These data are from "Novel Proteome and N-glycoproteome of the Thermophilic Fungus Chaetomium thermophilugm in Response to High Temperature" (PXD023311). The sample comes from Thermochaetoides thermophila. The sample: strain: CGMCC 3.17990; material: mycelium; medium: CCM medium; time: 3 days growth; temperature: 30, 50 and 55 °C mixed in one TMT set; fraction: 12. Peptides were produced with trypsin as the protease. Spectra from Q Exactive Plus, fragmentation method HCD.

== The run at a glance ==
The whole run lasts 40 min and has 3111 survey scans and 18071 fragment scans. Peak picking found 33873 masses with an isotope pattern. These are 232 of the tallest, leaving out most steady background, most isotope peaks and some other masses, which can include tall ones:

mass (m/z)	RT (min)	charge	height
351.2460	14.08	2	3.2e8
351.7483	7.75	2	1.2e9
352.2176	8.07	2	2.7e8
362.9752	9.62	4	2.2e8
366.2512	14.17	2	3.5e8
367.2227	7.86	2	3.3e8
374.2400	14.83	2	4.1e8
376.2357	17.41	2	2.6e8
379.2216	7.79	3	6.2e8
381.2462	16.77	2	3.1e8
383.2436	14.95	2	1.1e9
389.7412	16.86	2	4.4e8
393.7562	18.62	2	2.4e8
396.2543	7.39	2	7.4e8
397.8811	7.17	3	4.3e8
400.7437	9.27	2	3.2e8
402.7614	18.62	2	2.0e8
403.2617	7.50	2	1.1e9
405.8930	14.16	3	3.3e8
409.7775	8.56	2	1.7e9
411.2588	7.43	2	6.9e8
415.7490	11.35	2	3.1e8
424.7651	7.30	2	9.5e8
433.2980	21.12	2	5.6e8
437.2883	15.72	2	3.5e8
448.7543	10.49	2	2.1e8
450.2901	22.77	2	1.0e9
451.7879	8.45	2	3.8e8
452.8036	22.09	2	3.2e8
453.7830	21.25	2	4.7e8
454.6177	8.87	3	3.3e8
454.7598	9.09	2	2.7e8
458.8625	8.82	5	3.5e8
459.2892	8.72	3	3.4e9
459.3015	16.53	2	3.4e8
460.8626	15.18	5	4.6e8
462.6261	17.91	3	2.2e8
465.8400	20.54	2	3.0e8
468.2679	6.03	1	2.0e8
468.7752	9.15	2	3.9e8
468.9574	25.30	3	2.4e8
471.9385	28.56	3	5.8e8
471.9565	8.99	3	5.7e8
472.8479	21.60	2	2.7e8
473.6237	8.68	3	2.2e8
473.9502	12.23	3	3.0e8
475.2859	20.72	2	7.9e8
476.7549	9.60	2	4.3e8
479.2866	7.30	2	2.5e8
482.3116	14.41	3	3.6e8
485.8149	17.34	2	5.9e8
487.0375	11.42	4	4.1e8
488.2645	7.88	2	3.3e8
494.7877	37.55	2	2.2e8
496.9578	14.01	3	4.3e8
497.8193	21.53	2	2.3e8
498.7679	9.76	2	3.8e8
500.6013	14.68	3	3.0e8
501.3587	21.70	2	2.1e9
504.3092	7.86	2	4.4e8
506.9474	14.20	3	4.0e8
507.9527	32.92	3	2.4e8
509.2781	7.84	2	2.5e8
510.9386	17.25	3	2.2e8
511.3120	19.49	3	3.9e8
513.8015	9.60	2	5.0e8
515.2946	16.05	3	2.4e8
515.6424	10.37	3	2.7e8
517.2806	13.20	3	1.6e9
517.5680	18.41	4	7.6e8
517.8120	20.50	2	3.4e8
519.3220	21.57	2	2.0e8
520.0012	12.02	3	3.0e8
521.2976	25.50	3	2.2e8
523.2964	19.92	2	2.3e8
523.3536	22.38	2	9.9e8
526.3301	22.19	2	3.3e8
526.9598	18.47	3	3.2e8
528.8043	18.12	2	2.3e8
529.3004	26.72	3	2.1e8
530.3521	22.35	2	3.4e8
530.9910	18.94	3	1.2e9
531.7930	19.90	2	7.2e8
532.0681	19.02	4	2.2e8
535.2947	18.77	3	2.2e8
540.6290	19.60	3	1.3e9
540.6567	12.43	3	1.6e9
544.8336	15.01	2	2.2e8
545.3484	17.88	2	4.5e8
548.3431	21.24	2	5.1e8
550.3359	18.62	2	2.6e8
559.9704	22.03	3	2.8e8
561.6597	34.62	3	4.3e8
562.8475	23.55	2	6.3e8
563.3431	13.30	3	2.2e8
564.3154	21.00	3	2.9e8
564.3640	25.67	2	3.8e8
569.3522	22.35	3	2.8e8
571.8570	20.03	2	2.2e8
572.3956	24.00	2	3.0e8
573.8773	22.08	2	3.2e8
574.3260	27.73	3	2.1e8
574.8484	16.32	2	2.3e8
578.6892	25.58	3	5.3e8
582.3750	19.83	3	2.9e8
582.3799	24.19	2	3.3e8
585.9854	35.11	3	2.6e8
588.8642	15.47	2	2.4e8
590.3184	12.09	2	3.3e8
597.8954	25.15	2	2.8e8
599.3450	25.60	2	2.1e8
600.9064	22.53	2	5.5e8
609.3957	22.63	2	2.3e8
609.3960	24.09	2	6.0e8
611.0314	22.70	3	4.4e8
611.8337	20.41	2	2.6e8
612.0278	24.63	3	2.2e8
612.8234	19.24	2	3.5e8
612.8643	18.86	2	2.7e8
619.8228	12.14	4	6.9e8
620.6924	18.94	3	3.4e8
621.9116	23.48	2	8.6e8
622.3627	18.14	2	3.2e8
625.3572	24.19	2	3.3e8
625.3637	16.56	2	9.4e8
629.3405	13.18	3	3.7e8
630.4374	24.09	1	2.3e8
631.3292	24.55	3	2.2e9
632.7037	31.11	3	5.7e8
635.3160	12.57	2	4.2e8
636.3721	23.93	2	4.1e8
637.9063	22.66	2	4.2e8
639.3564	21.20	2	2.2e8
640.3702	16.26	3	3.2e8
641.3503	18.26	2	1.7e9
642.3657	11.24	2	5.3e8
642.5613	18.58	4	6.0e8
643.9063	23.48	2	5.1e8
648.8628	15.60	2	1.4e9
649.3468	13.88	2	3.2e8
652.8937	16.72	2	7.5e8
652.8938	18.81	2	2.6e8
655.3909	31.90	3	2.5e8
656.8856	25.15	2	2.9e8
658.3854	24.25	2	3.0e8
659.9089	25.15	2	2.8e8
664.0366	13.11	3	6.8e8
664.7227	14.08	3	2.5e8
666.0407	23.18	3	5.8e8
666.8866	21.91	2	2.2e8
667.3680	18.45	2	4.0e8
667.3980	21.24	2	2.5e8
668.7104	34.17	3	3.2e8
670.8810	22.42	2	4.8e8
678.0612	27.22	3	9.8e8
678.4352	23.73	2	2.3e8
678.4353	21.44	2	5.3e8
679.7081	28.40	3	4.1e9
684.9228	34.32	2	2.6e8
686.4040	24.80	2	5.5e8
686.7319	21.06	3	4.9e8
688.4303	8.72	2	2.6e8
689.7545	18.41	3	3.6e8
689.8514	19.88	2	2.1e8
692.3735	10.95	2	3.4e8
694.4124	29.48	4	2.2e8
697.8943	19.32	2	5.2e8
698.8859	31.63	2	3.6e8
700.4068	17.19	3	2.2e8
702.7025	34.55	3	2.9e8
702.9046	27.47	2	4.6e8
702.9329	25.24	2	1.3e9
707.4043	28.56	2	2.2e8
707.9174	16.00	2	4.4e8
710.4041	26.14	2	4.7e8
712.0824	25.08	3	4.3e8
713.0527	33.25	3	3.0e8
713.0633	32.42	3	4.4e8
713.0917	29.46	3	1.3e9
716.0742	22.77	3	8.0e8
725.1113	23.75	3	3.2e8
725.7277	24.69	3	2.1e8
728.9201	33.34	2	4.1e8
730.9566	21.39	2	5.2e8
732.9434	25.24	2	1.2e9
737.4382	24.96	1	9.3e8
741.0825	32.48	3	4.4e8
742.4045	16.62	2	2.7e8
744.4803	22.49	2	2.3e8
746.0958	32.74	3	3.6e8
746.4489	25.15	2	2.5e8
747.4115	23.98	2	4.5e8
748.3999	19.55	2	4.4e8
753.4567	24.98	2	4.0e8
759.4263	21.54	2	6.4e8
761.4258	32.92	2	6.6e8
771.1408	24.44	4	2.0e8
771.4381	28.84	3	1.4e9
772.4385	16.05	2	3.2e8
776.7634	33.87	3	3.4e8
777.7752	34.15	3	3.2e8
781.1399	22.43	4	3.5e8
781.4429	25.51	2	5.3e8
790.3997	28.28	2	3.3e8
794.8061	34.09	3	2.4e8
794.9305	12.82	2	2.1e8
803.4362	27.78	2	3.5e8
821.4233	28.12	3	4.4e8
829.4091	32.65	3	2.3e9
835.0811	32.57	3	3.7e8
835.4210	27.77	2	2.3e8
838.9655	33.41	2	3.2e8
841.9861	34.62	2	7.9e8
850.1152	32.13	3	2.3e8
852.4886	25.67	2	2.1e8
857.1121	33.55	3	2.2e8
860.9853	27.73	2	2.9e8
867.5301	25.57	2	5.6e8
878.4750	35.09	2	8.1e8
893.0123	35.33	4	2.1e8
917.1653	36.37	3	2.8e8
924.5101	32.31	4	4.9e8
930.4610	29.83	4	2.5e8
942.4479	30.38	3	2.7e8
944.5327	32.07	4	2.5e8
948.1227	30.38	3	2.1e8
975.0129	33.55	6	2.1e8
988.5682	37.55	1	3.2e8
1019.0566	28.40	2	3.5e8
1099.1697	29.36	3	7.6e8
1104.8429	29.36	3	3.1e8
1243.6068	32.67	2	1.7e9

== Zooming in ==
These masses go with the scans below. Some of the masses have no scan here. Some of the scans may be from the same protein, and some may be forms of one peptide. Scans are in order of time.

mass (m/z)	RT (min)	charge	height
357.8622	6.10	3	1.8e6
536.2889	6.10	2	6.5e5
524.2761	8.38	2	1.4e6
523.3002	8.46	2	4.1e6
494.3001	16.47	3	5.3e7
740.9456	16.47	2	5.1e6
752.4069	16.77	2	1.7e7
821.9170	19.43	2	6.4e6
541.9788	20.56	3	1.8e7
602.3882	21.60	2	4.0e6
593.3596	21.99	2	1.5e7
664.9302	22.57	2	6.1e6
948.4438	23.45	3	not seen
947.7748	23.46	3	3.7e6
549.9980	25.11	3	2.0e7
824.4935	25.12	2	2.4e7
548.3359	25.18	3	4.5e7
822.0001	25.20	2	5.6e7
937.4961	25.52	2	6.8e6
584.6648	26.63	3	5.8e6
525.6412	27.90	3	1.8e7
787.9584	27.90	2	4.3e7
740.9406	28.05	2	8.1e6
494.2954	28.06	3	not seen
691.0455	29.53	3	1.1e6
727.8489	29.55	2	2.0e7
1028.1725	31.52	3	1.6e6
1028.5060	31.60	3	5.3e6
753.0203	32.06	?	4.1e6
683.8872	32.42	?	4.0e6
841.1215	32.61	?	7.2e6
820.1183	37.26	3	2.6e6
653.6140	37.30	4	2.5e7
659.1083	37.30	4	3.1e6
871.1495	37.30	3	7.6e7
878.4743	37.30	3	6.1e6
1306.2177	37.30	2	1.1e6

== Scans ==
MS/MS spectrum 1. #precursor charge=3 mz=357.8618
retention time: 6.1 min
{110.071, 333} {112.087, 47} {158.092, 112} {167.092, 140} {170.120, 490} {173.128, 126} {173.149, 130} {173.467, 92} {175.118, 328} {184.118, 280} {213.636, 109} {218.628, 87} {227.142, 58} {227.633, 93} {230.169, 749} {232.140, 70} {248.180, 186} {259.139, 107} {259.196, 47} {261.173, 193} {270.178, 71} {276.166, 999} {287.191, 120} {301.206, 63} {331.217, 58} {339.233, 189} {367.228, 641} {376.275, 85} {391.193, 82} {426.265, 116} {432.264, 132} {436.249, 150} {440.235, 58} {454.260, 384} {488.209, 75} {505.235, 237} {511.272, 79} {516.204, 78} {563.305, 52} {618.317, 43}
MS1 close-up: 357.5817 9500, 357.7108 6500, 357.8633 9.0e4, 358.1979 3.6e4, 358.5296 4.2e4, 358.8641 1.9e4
Sequence: (tmt)-HSLNDTR (0.99)
From: Uncharacterized protein (CTHT_0049450, G0SB98, Chaetomium thermophilum)
Peak identities:
276.17	y2
230.17	tag ion
367.23	b1
454.26	b2
110.07	imm(H)
175.12	y1
184.12	b1(2+)
505.24	y4
339.23	a1
436.25	b2-18
426.27	a2
158.09	y1-17
259.14	y2-17
227.63	b2(2+)
218.63	b2-18(2+)
391.19	y3
488.21	y4-17
112.09	imm(R-17)
618.32	y5

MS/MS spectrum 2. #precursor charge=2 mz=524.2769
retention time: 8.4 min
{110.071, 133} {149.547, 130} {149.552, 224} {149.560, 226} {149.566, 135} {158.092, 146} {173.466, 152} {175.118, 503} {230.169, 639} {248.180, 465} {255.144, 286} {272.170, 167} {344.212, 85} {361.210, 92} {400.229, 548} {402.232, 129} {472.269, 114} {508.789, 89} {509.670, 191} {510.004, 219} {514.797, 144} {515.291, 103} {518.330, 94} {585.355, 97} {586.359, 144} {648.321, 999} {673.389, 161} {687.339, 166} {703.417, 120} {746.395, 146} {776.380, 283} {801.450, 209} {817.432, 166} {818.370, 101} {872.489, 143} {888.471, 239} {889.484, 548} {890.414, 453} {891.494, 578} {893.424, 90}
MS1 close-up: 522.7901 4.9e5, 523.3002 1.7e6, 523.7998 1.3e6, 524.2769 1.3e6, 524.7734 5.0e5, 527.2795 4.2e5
Sequence: (tmt)-MATDQPR (0.95)
From: Acyltransferase-like protein (CTHT_0068560, G0SH37, Chaetomium thermophilum)
Peak identities:
648.32	b4
230.17	tag ion
400.23	y3
175.12	y1
255.14	y2-17
776.38	b5
272.17	y2
687.34	y6
158.09	y1-17
361.21	b1

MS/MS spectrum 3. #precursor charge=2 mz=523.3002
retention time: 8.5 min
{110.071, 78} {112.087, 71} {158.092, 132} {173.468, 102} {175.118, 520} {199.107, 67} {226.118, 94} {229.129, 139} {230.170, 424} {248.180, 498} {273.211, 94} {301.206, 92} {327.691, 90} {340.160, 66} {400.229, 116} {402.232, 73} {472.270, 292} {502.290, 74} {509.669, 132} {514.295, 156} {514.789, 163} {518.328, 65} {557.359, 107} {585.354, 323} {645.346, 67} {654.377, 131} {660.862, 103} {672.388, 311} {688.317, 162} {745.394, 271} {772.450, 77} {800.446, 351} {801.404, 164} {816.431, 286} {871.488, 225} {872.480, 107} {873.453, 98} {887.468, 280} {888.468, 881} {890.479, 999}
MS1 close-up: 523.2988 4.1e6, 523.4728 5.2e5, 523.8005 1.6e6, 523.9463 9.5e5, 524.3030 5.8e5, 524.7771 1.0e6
Sequence: (tmt)-AGNLSQAR (0.99)
From: Pre-mRNA splicing factor prp1-like protein (CTHT_0051060, G0SDA3, Chaetomium thermophilum)
Peak identities:
175.12	y1
230.17	tag ion
800.45	b6
585.35	b4
672.39	b5
472.27	b3
745.39	y7
871.49	b7
514.79	precursor-17(2+)
514.30	precursor-18(2+)
229.13	y2-17
158.09	y1-17
654.38	b5-18
557.36	a4
273.21	a1
301.21	b1
772.45	a6
112.09	imm(R-17)

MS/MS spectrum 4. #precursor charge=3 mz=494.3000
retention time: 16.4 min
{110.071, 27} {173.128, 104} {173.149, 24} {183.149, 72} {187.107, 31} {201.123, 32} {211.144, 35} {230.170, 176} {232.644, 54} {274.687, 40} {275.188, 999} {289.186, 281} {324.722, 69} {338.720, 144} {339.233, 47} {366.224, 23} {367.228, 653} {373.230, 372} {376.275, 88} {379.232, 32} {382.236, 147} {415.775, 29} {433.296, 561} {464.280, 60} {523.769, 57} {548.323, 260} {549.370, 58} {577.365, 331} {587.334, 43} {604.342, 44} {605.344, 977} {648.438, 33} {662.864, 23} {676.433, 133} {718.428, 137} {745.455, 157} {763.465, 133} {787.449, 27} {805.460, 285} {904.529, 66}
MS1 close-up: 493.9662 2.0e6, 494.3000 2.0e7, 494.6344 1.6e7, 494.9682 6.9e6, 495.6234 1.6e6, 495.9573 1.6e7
Sequence: (tmt)-HPLVSLGDGK(tmt) (0.99)
From: Phosphoacetylglucosamine mutase (CTHT_0052760, G0SDR9, Chaetomium thermophilum)
Peak identities:
605.34	y4
367.23	b1
433.30	y2
373.23	b5-18(2+)
577.37	b3
805.46	y6
289.19	b3(2+)
548.32	y3
230.17	tag ion
745.46	b5-18
382.24	b5(2+)
338.72	b4(2+)
718.43	y5
676.43	b4
763.47	b5
173.13	int SL-28
376.28	y1
183.15	int PL-28
904.53	y7
464.28	b2
549.37	a3
232.64	b2(2+)
339.23	a1
587.33	y4-18
211.14	int PL
648.44	a4
201.12	int SL
187.11	int VS
787.45	y6-18
110.07	imm(H)

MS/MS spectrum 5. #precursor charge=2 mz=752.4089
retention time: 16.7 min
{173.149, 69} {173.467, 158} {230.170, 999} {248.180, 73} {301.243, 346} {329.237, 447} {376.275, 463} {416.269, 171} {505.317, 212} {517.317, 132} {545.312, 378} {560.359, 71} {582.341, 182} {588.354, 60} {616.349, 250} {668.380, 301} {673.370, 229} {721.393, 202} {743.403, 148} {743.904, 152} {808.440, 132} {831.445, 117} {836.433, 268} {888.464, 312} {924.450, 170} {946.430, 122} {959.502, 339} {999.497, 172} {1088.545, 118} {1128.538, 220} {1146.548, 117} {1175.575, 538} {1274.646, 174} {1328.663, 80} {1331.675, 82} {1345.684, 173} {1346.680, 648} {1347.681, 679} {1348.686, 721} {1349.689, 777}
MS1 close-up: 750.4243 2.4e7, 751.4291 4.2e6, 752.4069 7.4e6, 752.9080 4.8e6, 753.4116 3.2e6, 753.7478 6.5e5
Sequence: (tmt)-VSEAGYYEK(tmt) (0.99)
From: Phosphoacetylglucosamine mutase (CTHT_0052760, G0SDR9, Chaetomium thermophilum)
Peak identities:
230.17	tag ion
1175.58	y8
376.28	y1
329.24	b1
545.31	b3
301.24	a1
959.50	y6
888.46	y5
668.38	y3
836.43	b6
616.35	b4
673.37	b5
1128.54	b8
505.32	y2
999.50	b7
416.27	b2
743.90	precursor-18(2+) M+1
743.40	precursor-18(2+)
808.44	a6
517.32	a3
1088.55	y7
831.45	y4
588.35	a4

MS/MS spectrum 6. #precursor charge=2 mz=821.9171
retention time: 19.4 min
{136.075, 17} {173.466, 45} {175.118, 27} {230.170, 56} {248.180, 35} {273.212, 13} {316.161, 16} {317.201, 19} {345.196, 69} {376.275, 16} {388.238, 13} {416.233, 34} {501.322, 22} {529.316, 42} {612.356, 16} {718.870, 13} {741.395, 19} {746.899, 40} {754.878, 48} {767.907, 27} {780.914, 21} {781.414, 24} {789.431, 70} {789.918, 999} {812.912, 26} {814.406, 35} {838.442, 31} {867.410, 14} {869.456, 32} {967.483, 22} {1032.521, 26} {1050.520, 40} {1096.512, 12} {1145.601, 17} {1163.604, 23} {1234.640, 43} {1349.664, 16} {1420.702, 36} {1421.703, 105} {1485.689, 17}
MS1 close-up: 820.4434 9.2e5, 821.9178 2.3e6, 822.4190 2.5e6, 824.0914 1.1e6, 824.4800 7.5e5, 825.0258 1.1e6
Sequence: (tmt)-DALM(ox)EQYLTTGR (0.99)
From: Acyltransferase-like protein (CTHT_0068560, G0SH37, Chaetomium thermophilum)
Peak identities:
789.92	precursor-64(2+)
345.20	b1
230.17	tag ion
1234.64	y11-64
529.32	b3
1050.52	y9-64
416.23	b2
869.46	b6-64
838.44	y7
175.12	y1
812.91	precursor-18(2+)
1032.52	b7-64
1163.60	y10-64
967.48	y8
501.32	a3
317.20	a1
741.40	b5-64
1145.60	b8-64
136.08	imm(Y)
316.16	y3-17
612.36	b4-64
388.24	a2
1096.51	b7

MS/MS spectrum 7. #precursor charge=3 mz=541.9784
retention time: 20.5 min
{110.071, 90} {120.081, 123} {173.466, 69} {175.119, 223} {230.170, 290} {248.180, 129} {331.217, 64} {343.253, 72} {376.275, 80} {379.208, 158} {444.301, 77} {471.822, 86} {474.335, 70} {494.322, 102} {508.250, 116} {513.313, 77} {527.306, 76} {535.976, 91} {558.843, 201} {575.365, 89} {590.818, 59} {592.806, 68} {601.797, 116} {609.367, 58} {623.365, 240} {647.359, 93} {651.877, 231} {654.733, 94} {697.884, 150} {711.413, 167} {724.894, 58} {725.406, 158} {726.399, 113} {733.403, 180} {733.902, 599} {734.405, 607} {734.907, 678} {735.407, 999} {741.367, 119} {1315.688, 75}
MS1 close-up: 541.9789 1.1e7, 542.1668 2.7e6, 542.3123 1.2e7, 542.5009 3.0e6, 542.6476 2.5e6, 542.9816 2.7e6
Sequence: (tmt)-TIWK(tmt)EEGFR (0.99)
From: Mitochondrial aspartate-glutamate transporter AGC1 (CTHT_0052990, G0SDU1, Chaetomium thermophilum)
Peak identities:
230.17	tag ion
623.37	b6(2+)
651.88	b7(2+)
175.12	y1
558.84	b5(2+)
379.21	y3
725.41	b8(2+)
120.08	imm(F)
508.25	y4
494.32	b4(2+)
647.36	y8(2+)
535.98	precursor-18(3+)
444.30	b2
331.22	b1
590.82	y7(2+)

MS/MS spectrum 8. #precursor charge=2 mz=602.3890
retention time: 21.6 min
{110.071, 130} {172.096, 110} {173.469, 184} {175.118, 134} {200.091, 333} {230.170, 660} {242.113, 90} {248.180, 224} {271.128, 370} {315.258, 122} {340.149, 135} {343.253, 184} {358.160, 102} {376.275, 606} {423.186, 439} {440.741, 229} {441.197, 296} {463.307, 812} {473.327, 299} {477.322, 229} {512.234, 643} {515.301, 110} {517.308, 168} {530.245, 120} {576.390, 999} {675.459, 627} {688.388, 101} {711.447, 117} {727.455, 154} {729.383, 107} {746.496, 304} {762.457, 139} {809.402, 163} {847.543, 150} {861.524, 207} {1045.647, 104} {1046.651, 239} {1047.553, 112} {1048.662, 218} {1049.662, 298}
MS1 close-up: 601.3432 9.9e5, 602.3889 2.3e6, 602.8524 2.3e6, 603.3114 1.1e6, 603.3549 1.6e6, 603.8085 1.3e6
Sequence: (tmt)-LVGLN(deam)TK(tmt) (0.70); alternatively (tmt)-LVESAVK(tmt) (0.10)
From: Putative mitochondrial outer membrane beta-barrel protein (CTHT_0046540, G0S9N6, Chaetomium thermophilum), if the peptide is right
Peak identities (best match):
230.17	tag ion
376.28	y1
477.32	y2
861.52	y6
343.25	b1
727.46	b5
762.46	y5
315.26	a1

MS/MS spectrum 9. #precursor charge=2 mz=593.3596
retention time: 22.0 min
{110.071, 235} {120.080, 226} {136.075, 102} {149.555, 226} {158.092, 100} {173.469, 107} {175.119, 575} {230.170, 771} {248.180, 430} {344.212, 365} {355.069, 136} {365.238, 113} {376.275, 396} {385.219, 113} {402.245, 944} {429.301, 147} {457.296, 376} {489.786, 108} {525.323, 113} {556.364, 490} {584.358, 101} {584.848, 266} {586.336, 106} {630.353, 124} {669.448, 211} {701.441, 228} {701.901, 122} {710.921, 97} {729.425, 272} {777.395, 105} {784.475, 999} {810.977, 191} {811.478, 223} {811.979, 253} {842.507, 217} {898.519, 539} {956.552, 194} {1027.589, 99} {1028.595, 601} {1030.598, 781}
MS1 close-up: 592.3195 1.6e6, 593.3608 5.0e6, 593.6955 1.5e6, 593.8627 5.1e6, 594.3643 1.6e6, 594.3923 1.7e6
Sequence: (tmt)-NIVLDNIR (0.99)
From: C2H2-type domain-containing protein (CTHT_0023000, G0S4J0, Chaetomium thermophilum)
Peak identities:
784.48	b5
402.25	y3
230.17	tag ion
175.12	y1
898.52	b6
556.36	b3
457.30	b2
344.21	b1
729.43	y6
584.85	precursor-17(2+)
842.51	y7
669.45	b4
429.30	a2
630.35	y5
385.22	y3-17
584.36	precursor-18(2+)
158.09	y1-17

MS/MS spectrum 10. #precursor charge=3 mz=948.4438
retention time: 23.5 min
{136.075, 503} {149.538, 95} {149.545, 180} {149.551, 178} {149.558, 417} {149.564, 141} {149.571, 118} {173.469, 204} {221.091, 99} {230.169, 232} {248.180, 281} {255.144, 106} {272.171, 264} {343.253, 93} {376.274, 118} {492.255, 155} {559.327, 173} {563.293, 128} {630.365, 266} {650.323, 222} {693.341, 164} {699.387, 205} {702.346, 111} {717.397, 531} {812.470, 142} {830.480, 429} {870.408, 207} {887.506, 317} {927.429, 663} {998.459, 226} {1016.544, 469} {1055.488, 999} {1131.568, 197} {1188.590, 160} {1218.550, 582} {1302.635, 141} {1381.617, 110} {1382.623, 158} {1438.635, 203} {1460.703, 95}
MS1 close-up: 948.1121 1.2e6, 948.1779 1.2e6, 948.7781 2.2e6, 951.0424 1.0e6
Sequence: (tmt)-LSEASLGEN(deam)GNTGYYGAGGYSAGYPR picked at isotope +2 (0.90)
From: Integral membrane protein (CTHT_0053270, G0SDW8, Chaetomium thermophilum)
Peak identities:
1055.49	y11
927.43	y9
1218.55	y12
717.40	b5
136.08	imm(Y)
1016.54	b8
830.48	b6
887.51	b7
630.37	b4
272.17	y2
230.17	tag ion
998.46	y10
650.32	y6
870.41	y8
699.39	b5-18
1438.64	y14
1131.57	b9
559.33	b3
1188.59	b10
1382.62	y13 M+1
492.26	y4
812.47	b6-18
1302.64	b11
563.29	y5
1381.62	y13
255.14	y2-17
221.09	int GY
1460.70	b13
343.25	b1

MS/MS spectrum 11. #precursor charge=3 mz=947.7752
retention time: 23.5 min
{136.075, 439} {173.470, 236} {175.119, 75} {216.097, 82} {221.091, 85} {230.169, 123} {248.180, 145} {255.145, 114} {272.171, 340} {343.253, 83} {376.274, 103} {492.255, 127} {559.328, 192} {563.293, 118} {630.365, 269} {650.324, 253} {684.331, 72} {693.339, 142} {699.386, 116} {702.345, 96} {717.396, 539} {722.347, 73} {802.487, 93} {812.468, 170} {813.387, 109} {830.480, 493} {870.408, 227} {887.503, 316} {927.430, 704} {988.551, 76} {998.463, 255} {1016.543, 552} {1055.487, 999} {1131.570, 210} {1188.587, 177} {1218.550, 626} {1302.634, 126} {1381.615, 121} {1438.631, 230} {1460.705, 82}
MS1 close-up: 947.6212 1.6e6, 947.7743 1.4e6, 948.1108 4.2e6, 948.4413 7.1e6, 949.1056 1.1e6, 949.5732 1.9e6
Sequence: (tmt)-LSEASLGEN(deam)GNTGYYGAGGYSAGYPR (0.99)
From: Integral membrane protein (CTHT_0053270, G0SDW8, Chaetomium thermophilum)
Peak identities:
1055.49	y11
927.43	y9
1218.55	y12
1016.54	b8
717.40	b5
830.48	b6
136.08	imm(Y)
272.17	y2
887.50	b7
630.37	b4
998.46	y10
650.32	y6
1438.63	y14
870.41	y8
1131.57	b9
559.33	b3
1188.59	b10
812.47	b6-18
492.26	y4
1302.63	b11
230.17	tag ion
1381.62	y13
563.29	y5
699.39	b5-18
255.15	y2-17
813.39	y7
802.49	a6
221.09	int GY
343.25	b1
1460.71	b13
216.10	int NT
988.55	a8
175.12	y1

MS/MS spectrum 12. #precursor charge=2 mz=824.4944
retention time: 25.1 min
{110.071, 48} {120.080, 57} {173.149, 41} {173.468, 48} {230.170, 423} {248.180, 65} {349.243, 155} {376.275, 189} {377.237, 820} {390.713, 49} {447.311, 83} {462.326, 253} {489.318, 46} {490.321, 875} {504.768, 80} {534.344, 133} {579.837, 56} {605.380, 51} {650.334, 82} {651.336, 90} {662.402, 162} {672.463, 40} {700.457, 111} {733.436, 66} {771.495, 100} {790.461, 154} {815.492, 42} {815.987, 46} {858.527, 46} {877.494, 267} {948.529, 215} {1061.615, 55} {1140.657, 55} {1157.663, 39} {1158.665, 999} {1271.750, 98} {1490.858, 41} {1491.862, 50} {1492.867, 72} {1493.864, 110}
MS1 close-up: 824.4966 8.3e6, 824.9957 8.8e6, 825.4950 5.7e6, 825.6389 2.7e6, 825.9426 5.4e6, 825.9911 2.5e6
Sequence: (tmt)-FIPLASGAGASAK(tmt) (0.99)
From: Integral membrane protein (CTHT_0053270, G0SDW8, Chaetomium thermophilum)
Peak identities:
1158.67	y11
490.32	b2
377.24	b1
230.17	tag ion
877.49	y8
462.33	a2
948.53	y9
376.28	y1
662.40	y5
349.24	a1
790.46	y7
534.34	y3
700.46	b4
771.50	b5
1271.75	y12
447.31	y2
733.44	y6
120.08	imm(F)
579.84	y11(2+)
1140.66	y11-18
1061.62	y10
605.38	y4
815.99	precursor-17(2+)
858.53	b6
815.49	precursor-18(2+)
672.46	a4

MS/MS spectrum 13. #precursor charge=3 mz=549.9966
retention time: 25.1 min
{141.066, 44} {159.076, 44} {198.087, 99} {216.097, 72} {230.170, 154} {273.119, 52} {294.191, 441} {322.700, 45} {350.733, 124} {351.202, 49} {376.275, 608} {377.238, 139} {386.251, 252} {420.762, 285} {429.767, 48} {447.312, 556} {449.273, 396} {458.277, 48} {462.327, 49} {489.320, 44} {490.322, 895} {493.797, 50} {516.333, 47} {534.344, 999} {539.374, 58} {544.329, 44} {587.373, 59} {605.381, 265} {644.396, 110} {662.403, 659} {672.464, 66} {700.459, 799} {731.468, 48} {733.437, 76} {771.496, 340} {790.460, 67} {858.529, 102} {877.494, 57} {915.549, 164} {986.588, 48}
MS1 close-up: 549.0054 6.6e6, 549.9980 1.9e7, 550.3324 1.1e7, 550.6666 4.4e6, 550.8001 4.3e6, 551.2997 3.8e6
The same neutral mass as scan 12, in a different charge state and at about the same time. Recurring here: scan 12's y1, y2, y3, y4, y5, y6, y7 and y8.
Sequence: (tmt)-FIPLASGAGASAK(tmt) (0.99)
From: Integral membrane protein (CTHT_0053270, G0SDW8, Chaetomium thermophilum)
Peak identities:
534.34	y3
490.32	b2
700.46	b4
662.40	y5
376.28	y1
447.31	y2
294.19	y4-18(2+)
771.50	b5
605.38	y4
915.55	b7
230.17	tag ion
377.24	b1
644.40	y5-18
858.53	b6
198.09	int ASG-18
733.44	y6
216.10	int ASG
790.46	y7
672.46	a4
587.37	b3
877.49	y8
273.12	int SGAG
462.33	a2
986.59	b8
516.33	y3-18
322.70	y5-18(2+)
141.07	int AS-18
159.08	int AS

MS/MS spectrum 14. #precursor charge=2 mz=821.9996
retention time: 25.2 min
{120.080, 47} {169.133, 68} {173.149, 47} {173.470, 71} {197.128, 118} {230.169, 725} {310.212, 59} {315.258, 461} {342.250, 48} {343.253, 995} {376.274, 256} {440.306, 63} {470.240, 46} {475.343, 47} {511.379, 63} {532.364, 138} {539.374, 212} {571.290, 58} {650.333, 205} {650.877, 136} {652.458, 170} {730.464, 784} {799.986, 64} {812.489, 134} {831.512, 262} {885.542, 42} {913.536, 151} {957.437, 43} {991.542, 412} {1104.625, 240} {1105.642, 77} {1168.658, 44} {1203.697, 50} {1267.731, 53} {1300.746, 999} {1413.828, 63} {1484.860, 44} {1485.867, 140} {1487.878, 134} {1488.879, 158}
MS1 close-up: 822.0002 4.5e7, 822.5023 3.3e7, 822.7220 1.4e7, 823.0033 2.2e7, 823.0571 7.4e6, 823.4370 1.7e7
Sequence: (tmt)-LPVIC(cam)TPTGVK(tmt) (0.99)
From: Phosphoacetylglucosamine mutase (CTHT_0052760, G0SDR9, Chaetomium thermophilum)
Peak identities:
1300.75	y10
343.25	b1
730.46	y5
230.17	tag ion
315.26	a1
991.54	y7
831.51	y6
376.27	y1
1104.63	y8
539.37	b3
652.46	b4
913.54	b6
532.36	y3
650.88	y10(2+)
812.49	b5
197.13	int PV
169.13	int PV-28
440.31	b2
511.38	a3
310.21	int PVI
571.29	int PVIC(cam)T
1267.73	b10
1203.70	y9
475.34	y2
470.24	int PVIC(cam)
1168.66	b9
885.54	a6

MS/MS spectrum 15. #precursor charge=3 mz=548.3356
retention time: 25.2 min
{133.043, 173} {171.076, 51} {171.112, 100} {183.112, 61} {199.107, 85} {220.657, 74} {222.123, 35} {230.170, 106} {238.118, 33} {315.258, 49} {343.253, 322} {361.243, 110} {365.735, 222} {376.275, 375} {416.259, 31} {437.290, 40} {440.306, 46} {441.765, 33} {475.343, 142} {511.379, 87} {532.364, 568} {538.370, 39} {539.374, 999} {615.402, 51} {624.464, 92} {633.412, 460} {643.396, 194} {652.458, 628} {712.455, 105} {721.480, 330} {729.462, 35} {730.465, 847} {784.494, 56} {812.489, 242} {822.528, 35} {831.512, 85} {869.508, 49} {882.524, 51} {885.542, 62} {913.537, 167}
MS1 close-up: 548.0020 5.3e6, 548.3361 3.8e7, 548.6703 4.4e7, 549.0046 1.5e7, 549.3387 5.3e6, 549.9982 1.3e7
The same neutral mass as scan 14, in a different charge state and at about the same time. The peaks in common include that scan's b4, b5, b6, y1, y2, y3, y5 and y6.
Sequence: (tmt)-LPVIC(cam)TPTGVK(tmt) (0.99)
From: Phosphoacetylglucosamine mutase (CTHT_0052760, G0SDR9, Chaetomium thermophilum)
Peak identities:
539.37	b3
730.47	y5
652.46	b4
532.36	y3
633.41	y4
376.28	y1
343.25	b1
812.49	b5
365.74	y5(2+)
133.04	imm(C(cam))
913.54	b6
475.34	y2
230.17	tag ion
712.46	y5-18
171.11	int TP-28
624.46	a4
511.38	a3
831.51	y6
199.11	int TP
885.54	a6
784.49	a5
615.40	y4-18
315.26	a1
440.31	b2
416.26	y6(2+)

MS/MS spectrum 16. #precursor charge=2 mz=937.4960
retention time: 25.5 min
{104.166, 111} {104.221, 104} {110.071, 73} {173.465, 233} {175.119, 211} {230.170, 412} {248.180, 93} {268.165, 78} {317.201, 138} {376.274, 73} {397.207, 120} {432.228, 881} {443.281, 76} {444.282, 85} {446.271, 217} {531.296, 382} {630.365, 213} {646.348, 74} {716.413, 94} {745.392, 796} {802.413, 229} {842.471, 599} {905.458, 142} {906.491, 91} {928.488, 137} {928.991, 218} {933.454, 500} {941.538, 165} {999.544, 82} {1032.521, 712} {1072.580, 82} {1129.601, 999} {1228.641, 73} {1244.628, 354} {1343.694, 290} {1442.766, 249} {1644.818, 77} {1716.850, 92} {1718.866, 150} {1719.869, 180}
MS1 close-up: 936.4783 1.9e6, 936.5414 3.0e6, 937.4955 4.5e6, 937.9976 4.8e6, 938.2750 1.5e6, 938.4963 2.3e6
Sequence: (tmt)-SDVVDGMVPVAEVATR (0.99)
From: GH16 domain-containing protein (CTHT_0023010, G0S4P0, Chaetomium thermophilum)
Peak identities:
1129.60	y11
432.23	b2
745.39	b5
1032.52	b8
842.47	y8
933.45	b7
230.17	tag ion
531.30	b3
1244.63	y12
1343.69	y13
1442.77	y14
802.41	b6
928.99	precursor-17(2+)
446.27	y4
630.37	b4
175.12	y1
941.54	y9
905.46	a7
317.20	b1
928.49	precursor-18(2+)
397.21	int PVAE
1072.58	y10
268.17	int PVA
646.35	y6
1228.64	b10

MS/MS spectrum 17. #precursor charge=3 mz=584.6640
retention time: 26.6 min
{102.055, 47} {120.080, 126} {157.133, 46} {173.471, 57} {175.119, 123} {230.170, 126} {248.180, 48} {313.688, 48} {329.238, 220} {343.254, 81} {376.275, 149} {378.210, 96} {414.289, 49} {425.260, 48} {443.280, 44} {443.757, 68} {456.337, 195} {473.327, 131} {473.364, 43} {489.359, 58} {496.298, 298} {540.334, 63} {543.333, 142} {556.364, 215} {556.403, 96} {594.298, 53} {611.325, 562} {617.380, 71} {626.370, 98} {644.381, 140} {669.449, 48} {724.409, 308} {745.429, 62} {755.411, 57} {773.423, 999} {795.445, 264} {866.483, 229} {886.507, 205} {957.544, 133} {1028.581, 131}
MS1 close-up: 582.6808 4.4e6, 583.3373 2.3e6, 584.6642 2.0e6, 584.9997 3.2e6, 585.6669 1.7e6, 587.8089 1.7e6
Sequence: (tmt)-ALETELAALN(deam)ALHR (0.98)
From: Uncharacterized protein (CTHT_0068610, G0SH41, Chaetomium thermophilum)
Peak identities:
773.42	b5
611.33	y5
724.41	y6
496.30	y4
795.45	y7
866.48	y8
886.51	b6
543.33	b3
644.38	b4
957.54	b7
1028.58	b8
230.17	tag ion
175.12	y1
626.37	b4-18
745.43	a5
755.41	b5-18
594.30	y5-17
414.29	b2
425.26	y3
102.06	imm(E)

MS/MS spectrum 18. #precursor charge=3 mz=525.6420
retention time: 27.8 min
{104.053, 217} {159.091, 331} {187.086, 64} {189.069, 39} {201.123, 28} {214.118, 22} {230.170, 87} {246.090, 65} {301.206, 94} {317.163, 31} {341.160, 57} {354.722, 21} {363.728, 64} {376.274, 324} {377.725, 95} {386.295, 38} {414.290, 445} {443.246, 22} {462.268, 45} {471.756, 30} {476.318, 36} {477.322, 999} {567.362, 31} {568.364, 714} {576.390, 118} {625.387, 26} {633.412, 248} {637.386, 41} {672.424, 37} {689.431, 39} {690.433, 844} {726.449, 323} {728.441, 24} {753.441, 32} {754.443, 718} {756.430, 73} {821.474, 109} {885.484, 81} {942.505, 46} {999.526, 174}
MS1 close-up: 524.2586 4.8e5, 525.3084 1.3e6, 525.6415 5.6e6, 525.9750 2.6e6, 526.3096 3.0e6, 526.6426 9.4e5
Sequence: (tmt)-ALPGWMGGVTK(tmt) (0.99)
From: Mitochondrial aspartate-glutamate transporter AGC1 (CTHT_0052990, G0SDU1, Chaetomium thermophilum)
Peak identities:
477.32	y2
690.43	y5
754.44	b5
568.36	b4
414.29	b2
159.09	imm(W)
376.27	y1
726.45	a5
633.41	y4
104.05	imm(M)
999.53	b8
576.39	y3
821.47	y6
301.21	b1
230.17	tag ion
885.48	b6
246.09	int MGG
341.16	int PGW
942.51	b7
189.07	int MG
386.30	a2
672.42	y5-18
201.12	int VT
214.12	int GGV

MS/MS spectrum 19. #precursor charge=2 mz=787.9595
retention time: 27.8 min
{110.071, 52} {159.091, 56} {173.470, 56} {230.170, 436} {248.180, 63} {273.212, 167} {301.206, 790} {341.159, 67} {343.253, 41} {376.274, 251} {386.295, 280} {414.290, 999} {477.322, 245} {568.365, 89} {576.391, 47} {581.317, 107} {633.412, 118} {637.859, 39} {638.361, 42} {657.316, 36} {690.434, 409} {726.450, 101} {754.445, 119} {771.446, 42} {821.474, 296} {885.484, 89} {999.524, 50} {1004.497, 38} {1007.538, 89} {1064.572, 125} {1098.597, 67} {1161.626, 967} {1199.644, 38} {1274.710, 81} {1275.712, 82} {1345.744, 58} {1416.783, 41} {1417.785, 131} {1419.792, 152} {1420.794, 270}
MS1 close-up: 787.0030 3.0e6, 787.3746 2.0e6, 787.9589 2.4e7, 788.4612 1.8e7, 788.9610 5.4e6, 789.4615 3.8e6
The same neutral mass as scan 18, in a different charge state and at about the same time. Recurring here: that scan's b6, b8, y1, y2, y3, y4, y5 and y6.
Sequence: (tmt)-ALPGWMGGVTK(tmt) (0.99)
From: Mitochondrial aspartate-glutamate transporter AGC1 (CTHT_0052990, G0SDU1, Chaetomium thermophilum)
Peak identities:
414.29	b2
1161.63	y9
301.21	b1
230.17	tag ion
690.43	y5
821.47	y6
386.30	a2
376.27	y1
477.32	y2
273.21	a1
1064.57	y8
754.45	b5
633.41	y4
581.32	y9(2+)
726.45	a5
885.48	b6
568.37	b4
1275.71	y10 M+1
1274.71	y10
341.16	int PGW
1098.60	b9
159.09	imm(W)
999.52	b8
576.39	y3
638.36	y10(2+) M+1
637.86	y10(2+)
1199.64	b10

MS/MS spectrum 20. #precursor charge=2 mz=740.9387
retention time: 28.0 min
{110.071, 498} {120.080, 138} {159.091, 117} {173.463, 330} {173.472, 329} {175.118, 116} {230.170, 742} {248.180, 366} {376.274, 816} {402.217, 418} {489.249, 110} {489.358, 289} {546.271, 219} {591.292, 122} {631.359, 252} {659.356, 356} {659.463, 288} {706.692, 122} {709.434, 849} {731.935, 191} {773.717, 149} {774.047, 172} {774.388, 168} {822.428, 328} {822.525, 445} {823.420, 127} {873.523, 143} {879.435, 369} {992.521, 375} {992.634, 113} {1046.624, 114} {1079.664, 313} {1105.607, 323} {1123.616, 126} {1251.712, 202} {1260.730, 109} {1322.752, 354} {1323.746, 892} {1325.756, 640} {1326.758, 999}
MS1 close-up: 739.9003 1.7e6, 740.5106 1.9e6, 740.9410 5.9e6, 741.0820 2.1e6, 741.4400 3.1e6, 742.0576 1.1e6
Sequence: (tmt)-GDSGIYGLLK(tmt) (0.99)
From: Enoyl-CoA hydratase-like protein (CTHT_0007130, G0RYL6, Chaetomium thermophilum)
Peak identities:
376.27	y1
230.17	tag ion
822.53	y5
402.22	b2
992.52	b8
879.44	b7
659.36	b5
1105.61	b9
1079.66	y8
489.36	y2
659.46	y4
631.36	a5
546.27	b4
731.94	precursor-18(2+)
992.63	y7
489.25	b3

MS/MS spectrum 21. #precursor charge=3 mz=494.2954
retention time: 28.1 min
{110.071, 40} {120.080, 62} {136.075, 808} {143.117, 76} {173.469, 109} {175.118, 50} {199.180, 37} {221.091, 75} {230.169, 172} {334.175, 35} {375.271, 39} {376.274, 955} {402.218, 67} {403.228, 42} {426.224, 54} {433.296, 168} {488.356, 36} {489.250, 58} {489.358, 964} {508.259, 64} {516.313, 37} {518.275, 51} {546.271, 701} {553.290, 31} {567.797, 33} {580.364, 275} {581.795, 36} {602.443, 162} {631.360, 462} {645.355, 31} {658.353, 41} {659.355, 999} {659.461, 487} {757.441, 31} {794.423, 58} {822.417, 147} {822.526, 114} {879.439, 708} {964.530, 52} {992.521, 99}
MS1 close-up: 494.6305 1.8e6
The same neutral mass as scan 20, at another charge and at about the same time. The peaks in common include scan 20's b4, b5, b7, b8, y1, y2, y4 and y5.
Sequence: (tmt)-GDSGIYGLLK(tmt) (0.99)
From: Enoyl-CoA hydratase-like protein (CTHT_0007130, G0RYL6, Chaetomium thermophilum)
Peak identities:
659.36	b5
489.36	y2
376.27	y1
136.08	imm(Y)
879.44	b7
546.27	b4
659.46	y4
631.36	a5
230.17	tag ion
602.44	y3
822.42	b6
822.53	y5
992.52	b8
221.09	int YG
402.22	b2
489.25	b3
794.42	a6
964.53	a8
518.28	a4
334.18	int GIY
Probable co-eluting peptide: (tmt)-HADLHPDFVAELLDR (4+), giving y1 175.12, y3 403.23, y4 516.31, b3 553.29, y5 645.36

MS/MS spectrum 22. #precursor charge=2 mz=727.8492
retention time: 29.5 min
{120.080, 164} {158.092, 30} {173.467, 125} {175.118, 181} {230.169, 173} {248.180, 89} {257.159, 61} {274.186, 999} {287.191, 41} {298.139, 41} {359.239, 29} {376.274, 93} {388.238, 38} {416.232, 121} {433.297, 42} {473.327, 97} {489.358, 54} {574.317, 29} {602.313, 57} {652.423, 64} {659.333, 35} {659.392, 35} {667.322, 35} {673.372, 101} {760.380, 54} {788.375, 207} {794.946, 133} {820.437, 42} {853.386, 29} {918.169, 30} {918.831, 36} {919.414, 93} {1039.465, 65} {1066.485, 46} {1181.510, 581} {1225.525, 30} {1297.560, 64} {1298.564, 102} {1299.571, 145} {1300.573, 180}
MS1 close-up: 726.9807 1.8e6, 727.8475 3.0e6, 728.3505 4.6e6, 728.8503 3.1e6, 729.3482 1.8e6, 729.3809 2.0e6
Sequence: (tmt)-GEWGEMFDVR (0.99)
From: GH16 domain-containing protein (CTHT_0023010, G0S4P0, Chaetomium thermophilum)
Peak identities:
274.19	y2
1181.51	b8
788.38	b5
175.12	y1
230.17	tag ion
120.08	imm(F)
416.23	b2
919.41	b6
1039.47	y8
257.16	y2-17
602.31	b3
760.38	a5
1066.49	b7
287.19	b1
388.24	a2
667.32	y5
659.33	b4
158.09	y1-17
853.39	y7
574.32	a3

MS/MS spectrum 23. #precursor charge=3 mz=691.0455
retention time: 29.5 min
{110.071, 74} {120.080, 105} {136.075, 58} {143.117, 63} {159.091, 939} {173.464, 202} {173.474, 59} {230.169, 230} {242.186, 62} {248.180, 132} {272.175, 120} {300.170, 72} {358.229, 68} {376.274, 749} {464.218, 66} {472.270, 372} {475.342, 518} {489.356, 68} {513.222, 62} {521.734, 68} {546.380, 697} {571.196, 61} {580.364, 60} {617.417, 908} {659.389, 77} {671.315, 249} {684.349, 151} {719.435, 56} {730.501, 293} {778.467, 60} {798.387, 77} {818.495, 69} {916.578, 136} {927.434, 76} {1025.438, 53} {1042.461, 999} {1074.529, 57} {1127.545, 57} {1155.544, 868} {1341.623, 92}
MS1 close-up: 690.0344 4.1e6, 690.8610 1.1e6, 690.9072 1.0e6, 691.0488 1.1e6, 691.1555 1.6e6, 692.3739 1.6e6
Sequence: (tmt)-QNPDNEDIWLAAVK(tmt) (0.99)
From: Pre-mRNA splicing factor prp1-like protein (CTHT_0051060, G0SDA3, Chaetomium thermophilum)
Peak identities:
1042.46	b7
159.09	imm(W)
617.42	y4
1155.54	b8
376.27	y1
546.38	y3
475.34	y2
472.27	b2
730.50	y5
230.17	tag ion
684.35	b4
916.58	y6
272.18	int IW-28
1341.62	b9
798.39	b5
927.43	b6
300.17	int IW
358.23	b1
571.20	int PDNED
1127.55	a8
1025.44	b7-17

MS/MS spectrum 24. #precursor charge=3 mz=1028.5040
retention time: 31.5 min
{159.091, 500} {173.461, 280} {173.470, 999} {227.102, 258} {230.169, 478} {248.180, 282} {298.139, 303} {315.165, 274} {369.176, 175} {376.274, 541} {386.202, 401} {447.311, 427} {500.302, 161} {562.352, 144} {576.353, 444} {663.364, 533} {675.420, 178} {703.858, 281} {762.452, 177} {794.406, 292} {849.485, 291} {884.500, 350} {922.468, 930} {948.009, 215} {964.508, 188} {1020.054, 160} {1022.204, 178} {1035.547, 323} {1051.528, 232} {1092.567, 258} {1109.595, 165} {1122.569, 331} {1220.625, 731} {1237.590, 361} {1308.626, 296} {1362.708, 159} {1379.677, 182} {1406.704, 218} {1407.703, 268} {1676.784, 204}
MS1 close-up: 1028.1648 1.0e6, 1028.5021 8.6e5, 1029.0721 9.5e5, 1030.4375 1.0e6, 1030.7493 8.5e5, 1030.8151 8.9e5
Sequence: (tmt)-AQAYMQLGQWPEAAADAEC(cam)SVEAK(tmt) picked at isotope +1 (0.99)
From: Uncharacterized protein (CTHT_0068610, G0SH41, Chaetomium thermophilum)
Peak identities:
922.47	b6
1220.63	b9
376.27	y1
663.36	b4
159.09	imm(W)
230.17	tag ion
576.35	y3
447.31	y2
1237.59	y9
1122.57	y8
1035.55	b7
298.14	int PEA
1308.63	y10
794.41	b5
1407.70	b10 M+1
227.10	int PE
1092.57	b8
1051.53	y7
1406.70	b10
1676.78	y14
1379.68	y11
675.42	y4
762.45	y5
369.18	int PEAA
500.30	b3

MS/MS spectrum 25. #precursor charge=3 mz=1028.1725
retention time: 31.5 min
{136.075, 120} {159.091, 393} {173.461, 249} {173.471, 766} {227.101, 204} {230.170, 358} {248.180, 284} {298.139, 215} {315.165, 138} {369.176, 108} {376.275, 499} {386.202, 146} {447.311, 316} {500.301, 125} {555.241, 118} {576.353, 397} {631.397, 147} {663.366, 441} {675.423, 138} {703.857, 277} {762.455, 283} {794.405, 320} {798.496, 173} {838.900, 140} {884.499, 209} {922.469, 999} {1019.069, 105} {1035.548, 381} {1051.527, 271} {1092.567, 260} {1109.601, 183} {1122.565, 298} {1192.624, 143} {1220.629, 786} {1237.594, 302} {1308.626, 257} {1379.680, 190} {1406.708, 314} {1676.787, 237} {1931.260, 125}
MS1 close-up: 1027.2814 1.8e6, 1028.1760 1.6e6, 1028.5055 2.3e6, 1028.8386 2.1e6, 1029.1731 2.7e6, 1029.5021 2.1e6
Sequence: (tmt)-AQAYMQLGQWPEAAADAEC(cam)SVEAK(tmt) (0.99)
From: Uncharacterized protein (CTHT_0068610, G0SH41, Chaetomium thermophilum)
Peak identities:
922.47	b6
1220.63	b9
376.28	y1
663.37	b4
576.35	y3
159.09	imm(W)
1035.55	b7
230.17	tag ion
794.41	b5
447.31	y2
1406.71	b10
1237.59	y9
1122.57	y8
762.46	y5
1051.53	y7
1092.57	b8
1308.63	y10
1676.79	y14
298.14	int PEA
227.10	int PE
838.90	y14(2+)
675.42	y4
500.30	b3
136.08	imm(Y)
555.24	int PEAAAD
369.18	int PEAA

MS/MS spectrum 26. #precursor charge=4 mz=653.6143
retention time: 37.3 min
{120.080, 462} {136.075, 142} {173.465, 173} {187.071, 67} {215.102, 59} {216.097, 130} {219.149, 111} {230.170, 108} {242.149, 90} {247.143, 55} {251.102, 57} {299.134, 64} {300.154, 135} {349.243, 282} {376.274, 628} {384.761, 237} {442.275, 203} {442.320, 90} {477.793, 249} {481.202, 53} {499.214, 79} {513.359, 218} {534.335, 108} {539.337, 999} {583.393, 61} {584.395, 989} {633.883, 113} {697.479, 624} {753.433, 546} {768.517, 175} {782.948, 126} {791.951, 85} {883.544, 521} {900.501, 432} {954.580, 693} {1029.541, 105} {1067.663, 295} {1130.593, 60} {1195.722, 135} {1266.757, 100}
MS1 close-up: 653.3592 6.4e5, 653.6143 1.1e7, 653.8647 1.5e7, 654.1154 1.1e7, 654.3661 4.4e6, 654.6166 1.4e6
Sequence: (tmt)-LVAALADALQATNTEFVDYK(tmt) (0.99)
From: Phosphoacetylglucosamine mutase (CTHT_0052760, G0SDR9, Chaetomium thermophilum)
Peak identities:
539.34	y2
584.40	b4
954.58	b8
376.27	y1
697.48	b5
753.43	y4
883.54	b7
120.08	imm(F)
900.50	y5
1067.66	b9
513.36	b3
768.52	b6
136.08	imm(Y)
300.15	int LAD
1195.72	b10
216.10	int TN
219.15	int FV-28
230.17	tag ion
1029.54	y6
1266.76	b11
442.32	b2
242.15	int LQ
187.07	int AD
1130.59	y7
215.10	int VD
247.14	int FV

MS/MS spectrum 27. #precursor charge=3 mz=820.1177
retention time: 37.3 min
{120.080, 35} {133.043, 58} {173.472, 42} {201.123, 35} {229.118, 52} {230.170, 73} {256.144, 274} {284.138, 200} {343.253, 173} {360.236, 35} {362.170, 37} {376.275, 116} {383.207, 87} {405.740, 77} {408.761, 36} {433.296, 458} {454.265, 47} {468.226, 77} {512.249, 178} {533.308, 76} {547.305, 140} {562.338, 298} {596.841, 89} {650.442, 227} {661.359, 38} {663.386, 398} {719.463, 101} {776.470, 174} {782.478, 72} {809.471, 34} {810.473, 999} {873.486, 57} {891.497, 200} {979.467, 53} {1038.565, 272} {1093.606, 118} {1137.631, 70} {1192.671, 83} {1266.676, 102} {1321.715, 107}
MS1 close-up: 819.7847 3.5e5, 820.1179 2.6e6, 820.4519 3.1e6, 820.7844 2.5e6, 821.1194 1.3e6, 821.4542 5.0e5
Sequence: (tmt)-LPPLC(cam)PWVEVFDLTEGK(tmt) (0.99)
From: Uncharacterized protein (CTHT_0049450, G0SB98, Chaetomium thermophilum)
Peak identities:
810.47	b5
433.30	y2
663.39	y4
562.34	y3
256.14	int PW-28
1038.57	y7
650.44	b4
891.50	y6
284.14	int PW
512.25	int PWVE
776.47	y5
343.25	b1
1093.61	b7
376.28	y1
1321.72	b9
1266.68	y9
383.21	int PWV
1192.67	b8
468.23	int PPLC(cam)
230.17	tag ion
782.48	a5
1137.63	y8
133.04	imm(C(cam))
873.49	y6-18
229.12	int VE
362.17	int VFD
120.08	imm(F)
201.12	int VE-28

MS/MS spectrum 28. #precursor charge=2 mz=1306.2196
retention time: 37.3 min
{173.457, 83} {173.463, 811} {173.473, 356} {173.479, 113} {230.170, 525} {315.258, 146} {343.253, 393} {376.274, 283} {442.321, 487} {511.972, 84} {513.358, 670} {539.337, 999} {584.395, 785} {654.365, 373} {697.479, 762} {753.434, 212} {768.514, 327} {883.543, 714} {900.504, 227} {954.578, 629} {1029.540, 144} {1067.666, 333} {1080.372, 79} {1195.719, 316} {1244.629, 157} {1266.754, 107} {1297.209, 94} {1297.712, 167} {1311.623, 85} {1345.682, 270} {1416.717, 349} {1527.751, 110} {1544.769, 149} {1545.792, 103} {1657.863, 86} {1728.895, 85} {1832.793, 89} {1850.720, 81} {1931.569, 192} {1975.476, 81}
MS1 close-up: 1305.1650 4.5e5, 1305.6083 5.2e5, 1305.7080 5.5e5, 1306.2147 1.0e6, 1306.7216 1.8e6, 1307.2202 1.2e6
Same neutral mass as scan 26, in a different charge state and at about the same time. Shared peaks include that scan's b9, b10, b11, y1, y2, y4, y5 and y6.
Sequence: (tmt)-LVAALADALQATNTEFVDYK(tmt) (0.99)
From: Phosphoacetylglucosamine mutase (CTHT_0052760, G0SDR9, Chaetomium thermophilum)
Peak identities:
539.34	y2
584.40	b4
697.48	b5
883.54	b7
513.36	b3
954.58	b8
230.17	tag ion
442.32	b2
343.25	b1
654.37	y3
1416.72	y10
1067.67	b9
768.51	b6
1195.72	b10
376.27	y1
1345.68	y9
900.50	y5
753.43	y4
1297.71	precursor-17(2+)
1244.63	y8
1544.77	y11
315.26	a1
1029.54	y6
1527.75	y11-17
1266.75	b11
1297.21	precursor-18(2+)
1657.86	y12
1728.90	y13

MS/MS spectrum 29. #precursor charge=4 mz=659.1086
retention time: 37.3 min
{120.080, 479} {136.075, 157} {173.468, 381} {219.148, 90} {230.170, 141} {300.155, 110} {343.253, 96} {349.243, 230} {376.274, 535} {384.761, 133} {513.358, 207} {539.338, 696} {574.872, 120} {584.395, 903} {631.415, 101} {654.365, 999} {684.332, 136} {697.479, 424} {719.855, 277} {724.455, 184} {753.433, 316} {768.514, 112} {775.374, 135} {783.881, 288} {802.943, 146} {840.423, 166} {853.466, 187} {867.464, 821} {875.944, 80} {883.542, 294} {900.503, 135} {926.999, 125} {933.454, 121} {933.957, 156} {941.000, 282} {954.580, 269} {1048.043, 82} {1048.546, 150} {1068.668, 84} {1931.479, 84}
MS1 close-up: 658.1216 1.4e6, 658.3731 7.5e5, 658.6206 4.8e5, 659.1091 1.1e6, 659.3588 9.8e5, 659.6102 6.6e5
Compared with scan 26, this peptide measures about 21.98 Da heavier. Recurring here: scan 26's b5, b6, b7, b8, y1, y2, y4 and y5.
Sequence: (tmt)-LVAALADALQATNTEFVDYK(tmt) + a sodium ion in place of a proton (+21.982 Da) (site open) (0.90)
From: Phosphoacetylglucosamine mutase (CTHT_0052760, G0SDR9, Chaetomium thermophilum)
Peak identities:
654.37	y3
584.40	b4
539.34	y2
376.27	y1
120.08	imm(F)
697.48	b5
753.43	y4
883.54	b7
783.88	y11(2+)
719.86	y10(2+)
954.58	b8
513.36	b3
840.42	y12(2+)
136.08	imm(Y)
933.96	y14(2+) M+1
230.17	tag ion
684.33	y9(2+)
775.37	y11-17(2+)
900.50	y5
933.45	y14(2+)
768.51	b6
300.16	int LAD
343.25	b1
875.94	y13(2+)

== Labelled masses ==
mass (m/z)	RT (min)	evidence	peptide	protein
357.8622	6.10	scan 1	(tmt)-HSLNDTR	Uncharacterized protein (G0SB98)
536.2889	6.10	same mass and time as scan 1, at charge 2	(tmt)-HSLNDTR	Uncharacterized protein (G0SB98)
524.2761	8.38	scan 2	(tmt)-MATDQPR	Acyltransferase-like protein (G0SH37)
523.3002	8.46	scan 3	(tmt)-AGNLSQAR	Pre-mRNA splicing factor prp1-like protein (G0SDA3)
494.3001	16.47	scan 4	(tmt)-HPLVSLGDGK(tmt)	Phosphoacetylglucosamine mutase (G0SDR9)
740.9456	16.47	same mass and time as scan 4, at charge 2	(tmt)-HPLVSLGDGK(tmt)	Phosphoacetylglucosamine mutase (G0SDR9)
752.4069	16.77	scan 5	(tmt)-VSEAGYYEK(tmt)	Phosphoacetylglucosamine mutase (G0SDR9)
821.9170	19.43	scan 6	(tmt)-DALM(ox)EQYLTTGR	Acyltransferase-like protein (G0SH37)
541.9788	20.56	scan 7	(tmt)-TIWK(tmt)EEGFR	Mitochondrial aspartate-glutamate transporter AGC1 (G0SDU1)
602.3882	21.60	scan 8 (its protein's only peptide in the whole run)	(tmt)-LVGLN(deam)TK(tmt) (uncertain)	Putative mitochondrial outer membrane beta-barrel protein (G0S9N6), if the peptide is right (rests on one peptide)
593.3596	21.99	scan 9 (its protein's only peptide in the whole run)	(tmt)-NIVLDNIR	C2H2-type domain-containing protein (G0S4J0) (rests on one peptide)
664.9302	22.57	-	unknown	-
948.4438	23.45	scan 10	(tmt)-LSEASLGEN(deam)GNTGYYGAGGYSAGYPR picked at isotope +2	Integral membrane protein (G0SDW8)
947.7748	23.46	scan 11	(tmt)-LSEASLGEN(deam)GNTGYYGAGGYSAGYPR	Integral membrane protein (G0SDW8)
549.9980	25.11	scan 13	(tmt)-FIPLASGAGASAK(tmt)	Integral membrane protein (G0SDW8)
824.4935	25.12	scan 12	(tmt)-FIPLASGAGASAK(tmt)	Integral membrane protein (G0SDW8)
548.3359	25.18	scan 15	(tmt)-LPVIC(cam)TPTGVK(tmt)	Phosphoacetylglucosamine mutase (G0SDR9)
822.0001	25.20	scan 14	(tmt)-LPVIC(cam)TPTGVK(tmt)	Phosphoacetylglucosamine mutase (G0SDR9)
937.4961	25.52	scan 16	(tmt)-SDVVDGMVPVAEVATR	GH16 domain-containing protein (G0S4P0)
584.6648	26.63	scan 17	(tmt)-ALETELAALN(deam)ALHR	Uncharacterized protein (G0SH41)
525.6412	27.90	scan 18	(tmt)-ALPGWMGGVTK(tmt)	Mitochondrial aspartate-glutamate transporter AGC1 (G0SDU1)
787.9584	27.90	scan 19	(tmt)-ALPGWMGGVTK(tmt)	Mitochondrial aspartate-glutamate transporter AGC1 (G0SDU1)
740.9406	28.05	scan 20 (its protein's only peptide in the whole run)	(tmt)-GDSGIYGLLK(tmt)	Enoyl-CoA hydratase-like protein (G0RYL6) (rests on one peptide)
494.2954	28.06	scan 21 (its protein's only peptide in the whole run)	(tmt)-GDSGIYGLLK(tmt)	Enoyl-CoA hydratase-like protein (G0RYL6) (rests on one peptide)
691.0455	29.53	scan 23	(tmt)-QNPDNEDIWLAAVK(tmt)	Pre-mRNA splicing factor prp1-like protein (G0SDA3)
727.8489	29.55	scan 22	(tmt)-GEWGEMFDVR	GH16 domain-containing protein (G0S4P0)
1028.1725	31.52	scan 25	(tmt)-AQAYMQLGQWPEAAADAEC(cam)SVEAK(tmt)	Uncharacterized protein (G0SH41)
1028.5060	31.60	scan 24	(tmt)-AQAYMQLGQWPEAAADAEC(cam)SVEAK(tmt) picked at isotope +1	Uncharacterized protein (G0SH41)
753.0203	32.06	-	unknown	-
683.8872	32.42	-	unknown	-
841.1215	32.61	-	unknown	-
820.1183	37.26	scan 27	(tmt)-LPPLC(cam)PWVEVFDLTEGK(tmt)	Uncharacterized protein (G0SB98)
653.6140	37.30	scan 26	(tmt)-LVAALADALQATNTEFVDYK(tmt)	Phosphoacetylglucosamine mutase (G0SDR9)
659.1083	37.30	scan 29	(tmt)-LVAALADALQATNTEFVDYK(tmt), carrying a sodium ion in place of a proton (+21.982 Da) at an undetermined site	Phosphoacetylglucosamine mutase (G0SDR9)
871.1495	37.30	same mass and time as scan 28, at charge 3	(tmt)-LVAALADALQATNTEFVDYK(tmt)	Phosphoacetylglucosamine mutase (G0SDR9)
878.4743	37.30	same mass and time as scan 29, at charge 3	(tmt)-LVAALADALQATNTEFVDYK(tmt), carrying a sodium ion in place of a proton (+21.982 Da) at an undetermined site	Phosphoacetylglucosamine mutase (G0SDR9)
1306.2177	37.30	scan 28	(tmt)-LVAALADALQATNTEFVDYK(tmt)	Phosphoacetylglucosamine mutase (G0SDR9)

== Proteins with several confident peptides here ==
- Scans 1 and 27: 2 peptides of Uncharacterized protein (CTHT_0049450, G0SB98, Chaetomium thermophilum). These scans cover residues 2534-2550 and 2708-2714 of its 2788 residues.
- Scans 2 and 6: 2 peptides of Acyltransferase-like protein (CTHT_0068560, G0SH37, Chaetomium thermophilum). These scans cover residues 194-200 and 347-358 of its 416 residues.
- Scans 3 and 23: 2 peptides of Pre-mRNA splicing factor prp1-like protein (CTHT_0051060, G0SDA3, Chaetomium thermophilum). These scans cover residues 615-628 and 768-775 of its 920 residues.
- Scans 4, 5, 14, 15, 26, 28 and 29: 4 peptides of Phosphoacetylglucosamine mutase (CTHT_0052760, G0SDR9, Chaetomium thermophilum). These scans cover residues 15-24, 143-162, 188-196 and 357-367 of its 618 residues.
- Scans 7, 18 and 19: 2 peptides of Mitochondrial aspartate-glutamate transporter AGC1 (CTHT_0052990, G0SDU1, Chaetomium thermophilum). These scans cover residues 588-596 and 686-696 of its 698 residues.
- Scans 10, 11, 12 and 13: 2 peptides of Integral membrane protein (CTHT_0053270, G0SDW8, Chaetomium thermophilum). These scans cover residues 308-320 and 325-350 of its 374 residues.
- Scans 16 and 22: 2 peptides of GH16 domain-containing protein (CTHT_0023010, G0S4P0, Chaetomium thermophilum). These scans cover residues 126-135 and 177-192 of its 442 residues.
- Scans 17, 24 and 25: 2 peptides of Uncharacterized protein (CTHT_0068610, G0SH41, Chaetomium thermophilum). These scans cover residues 36-49 and 130-153 of its 214 residues.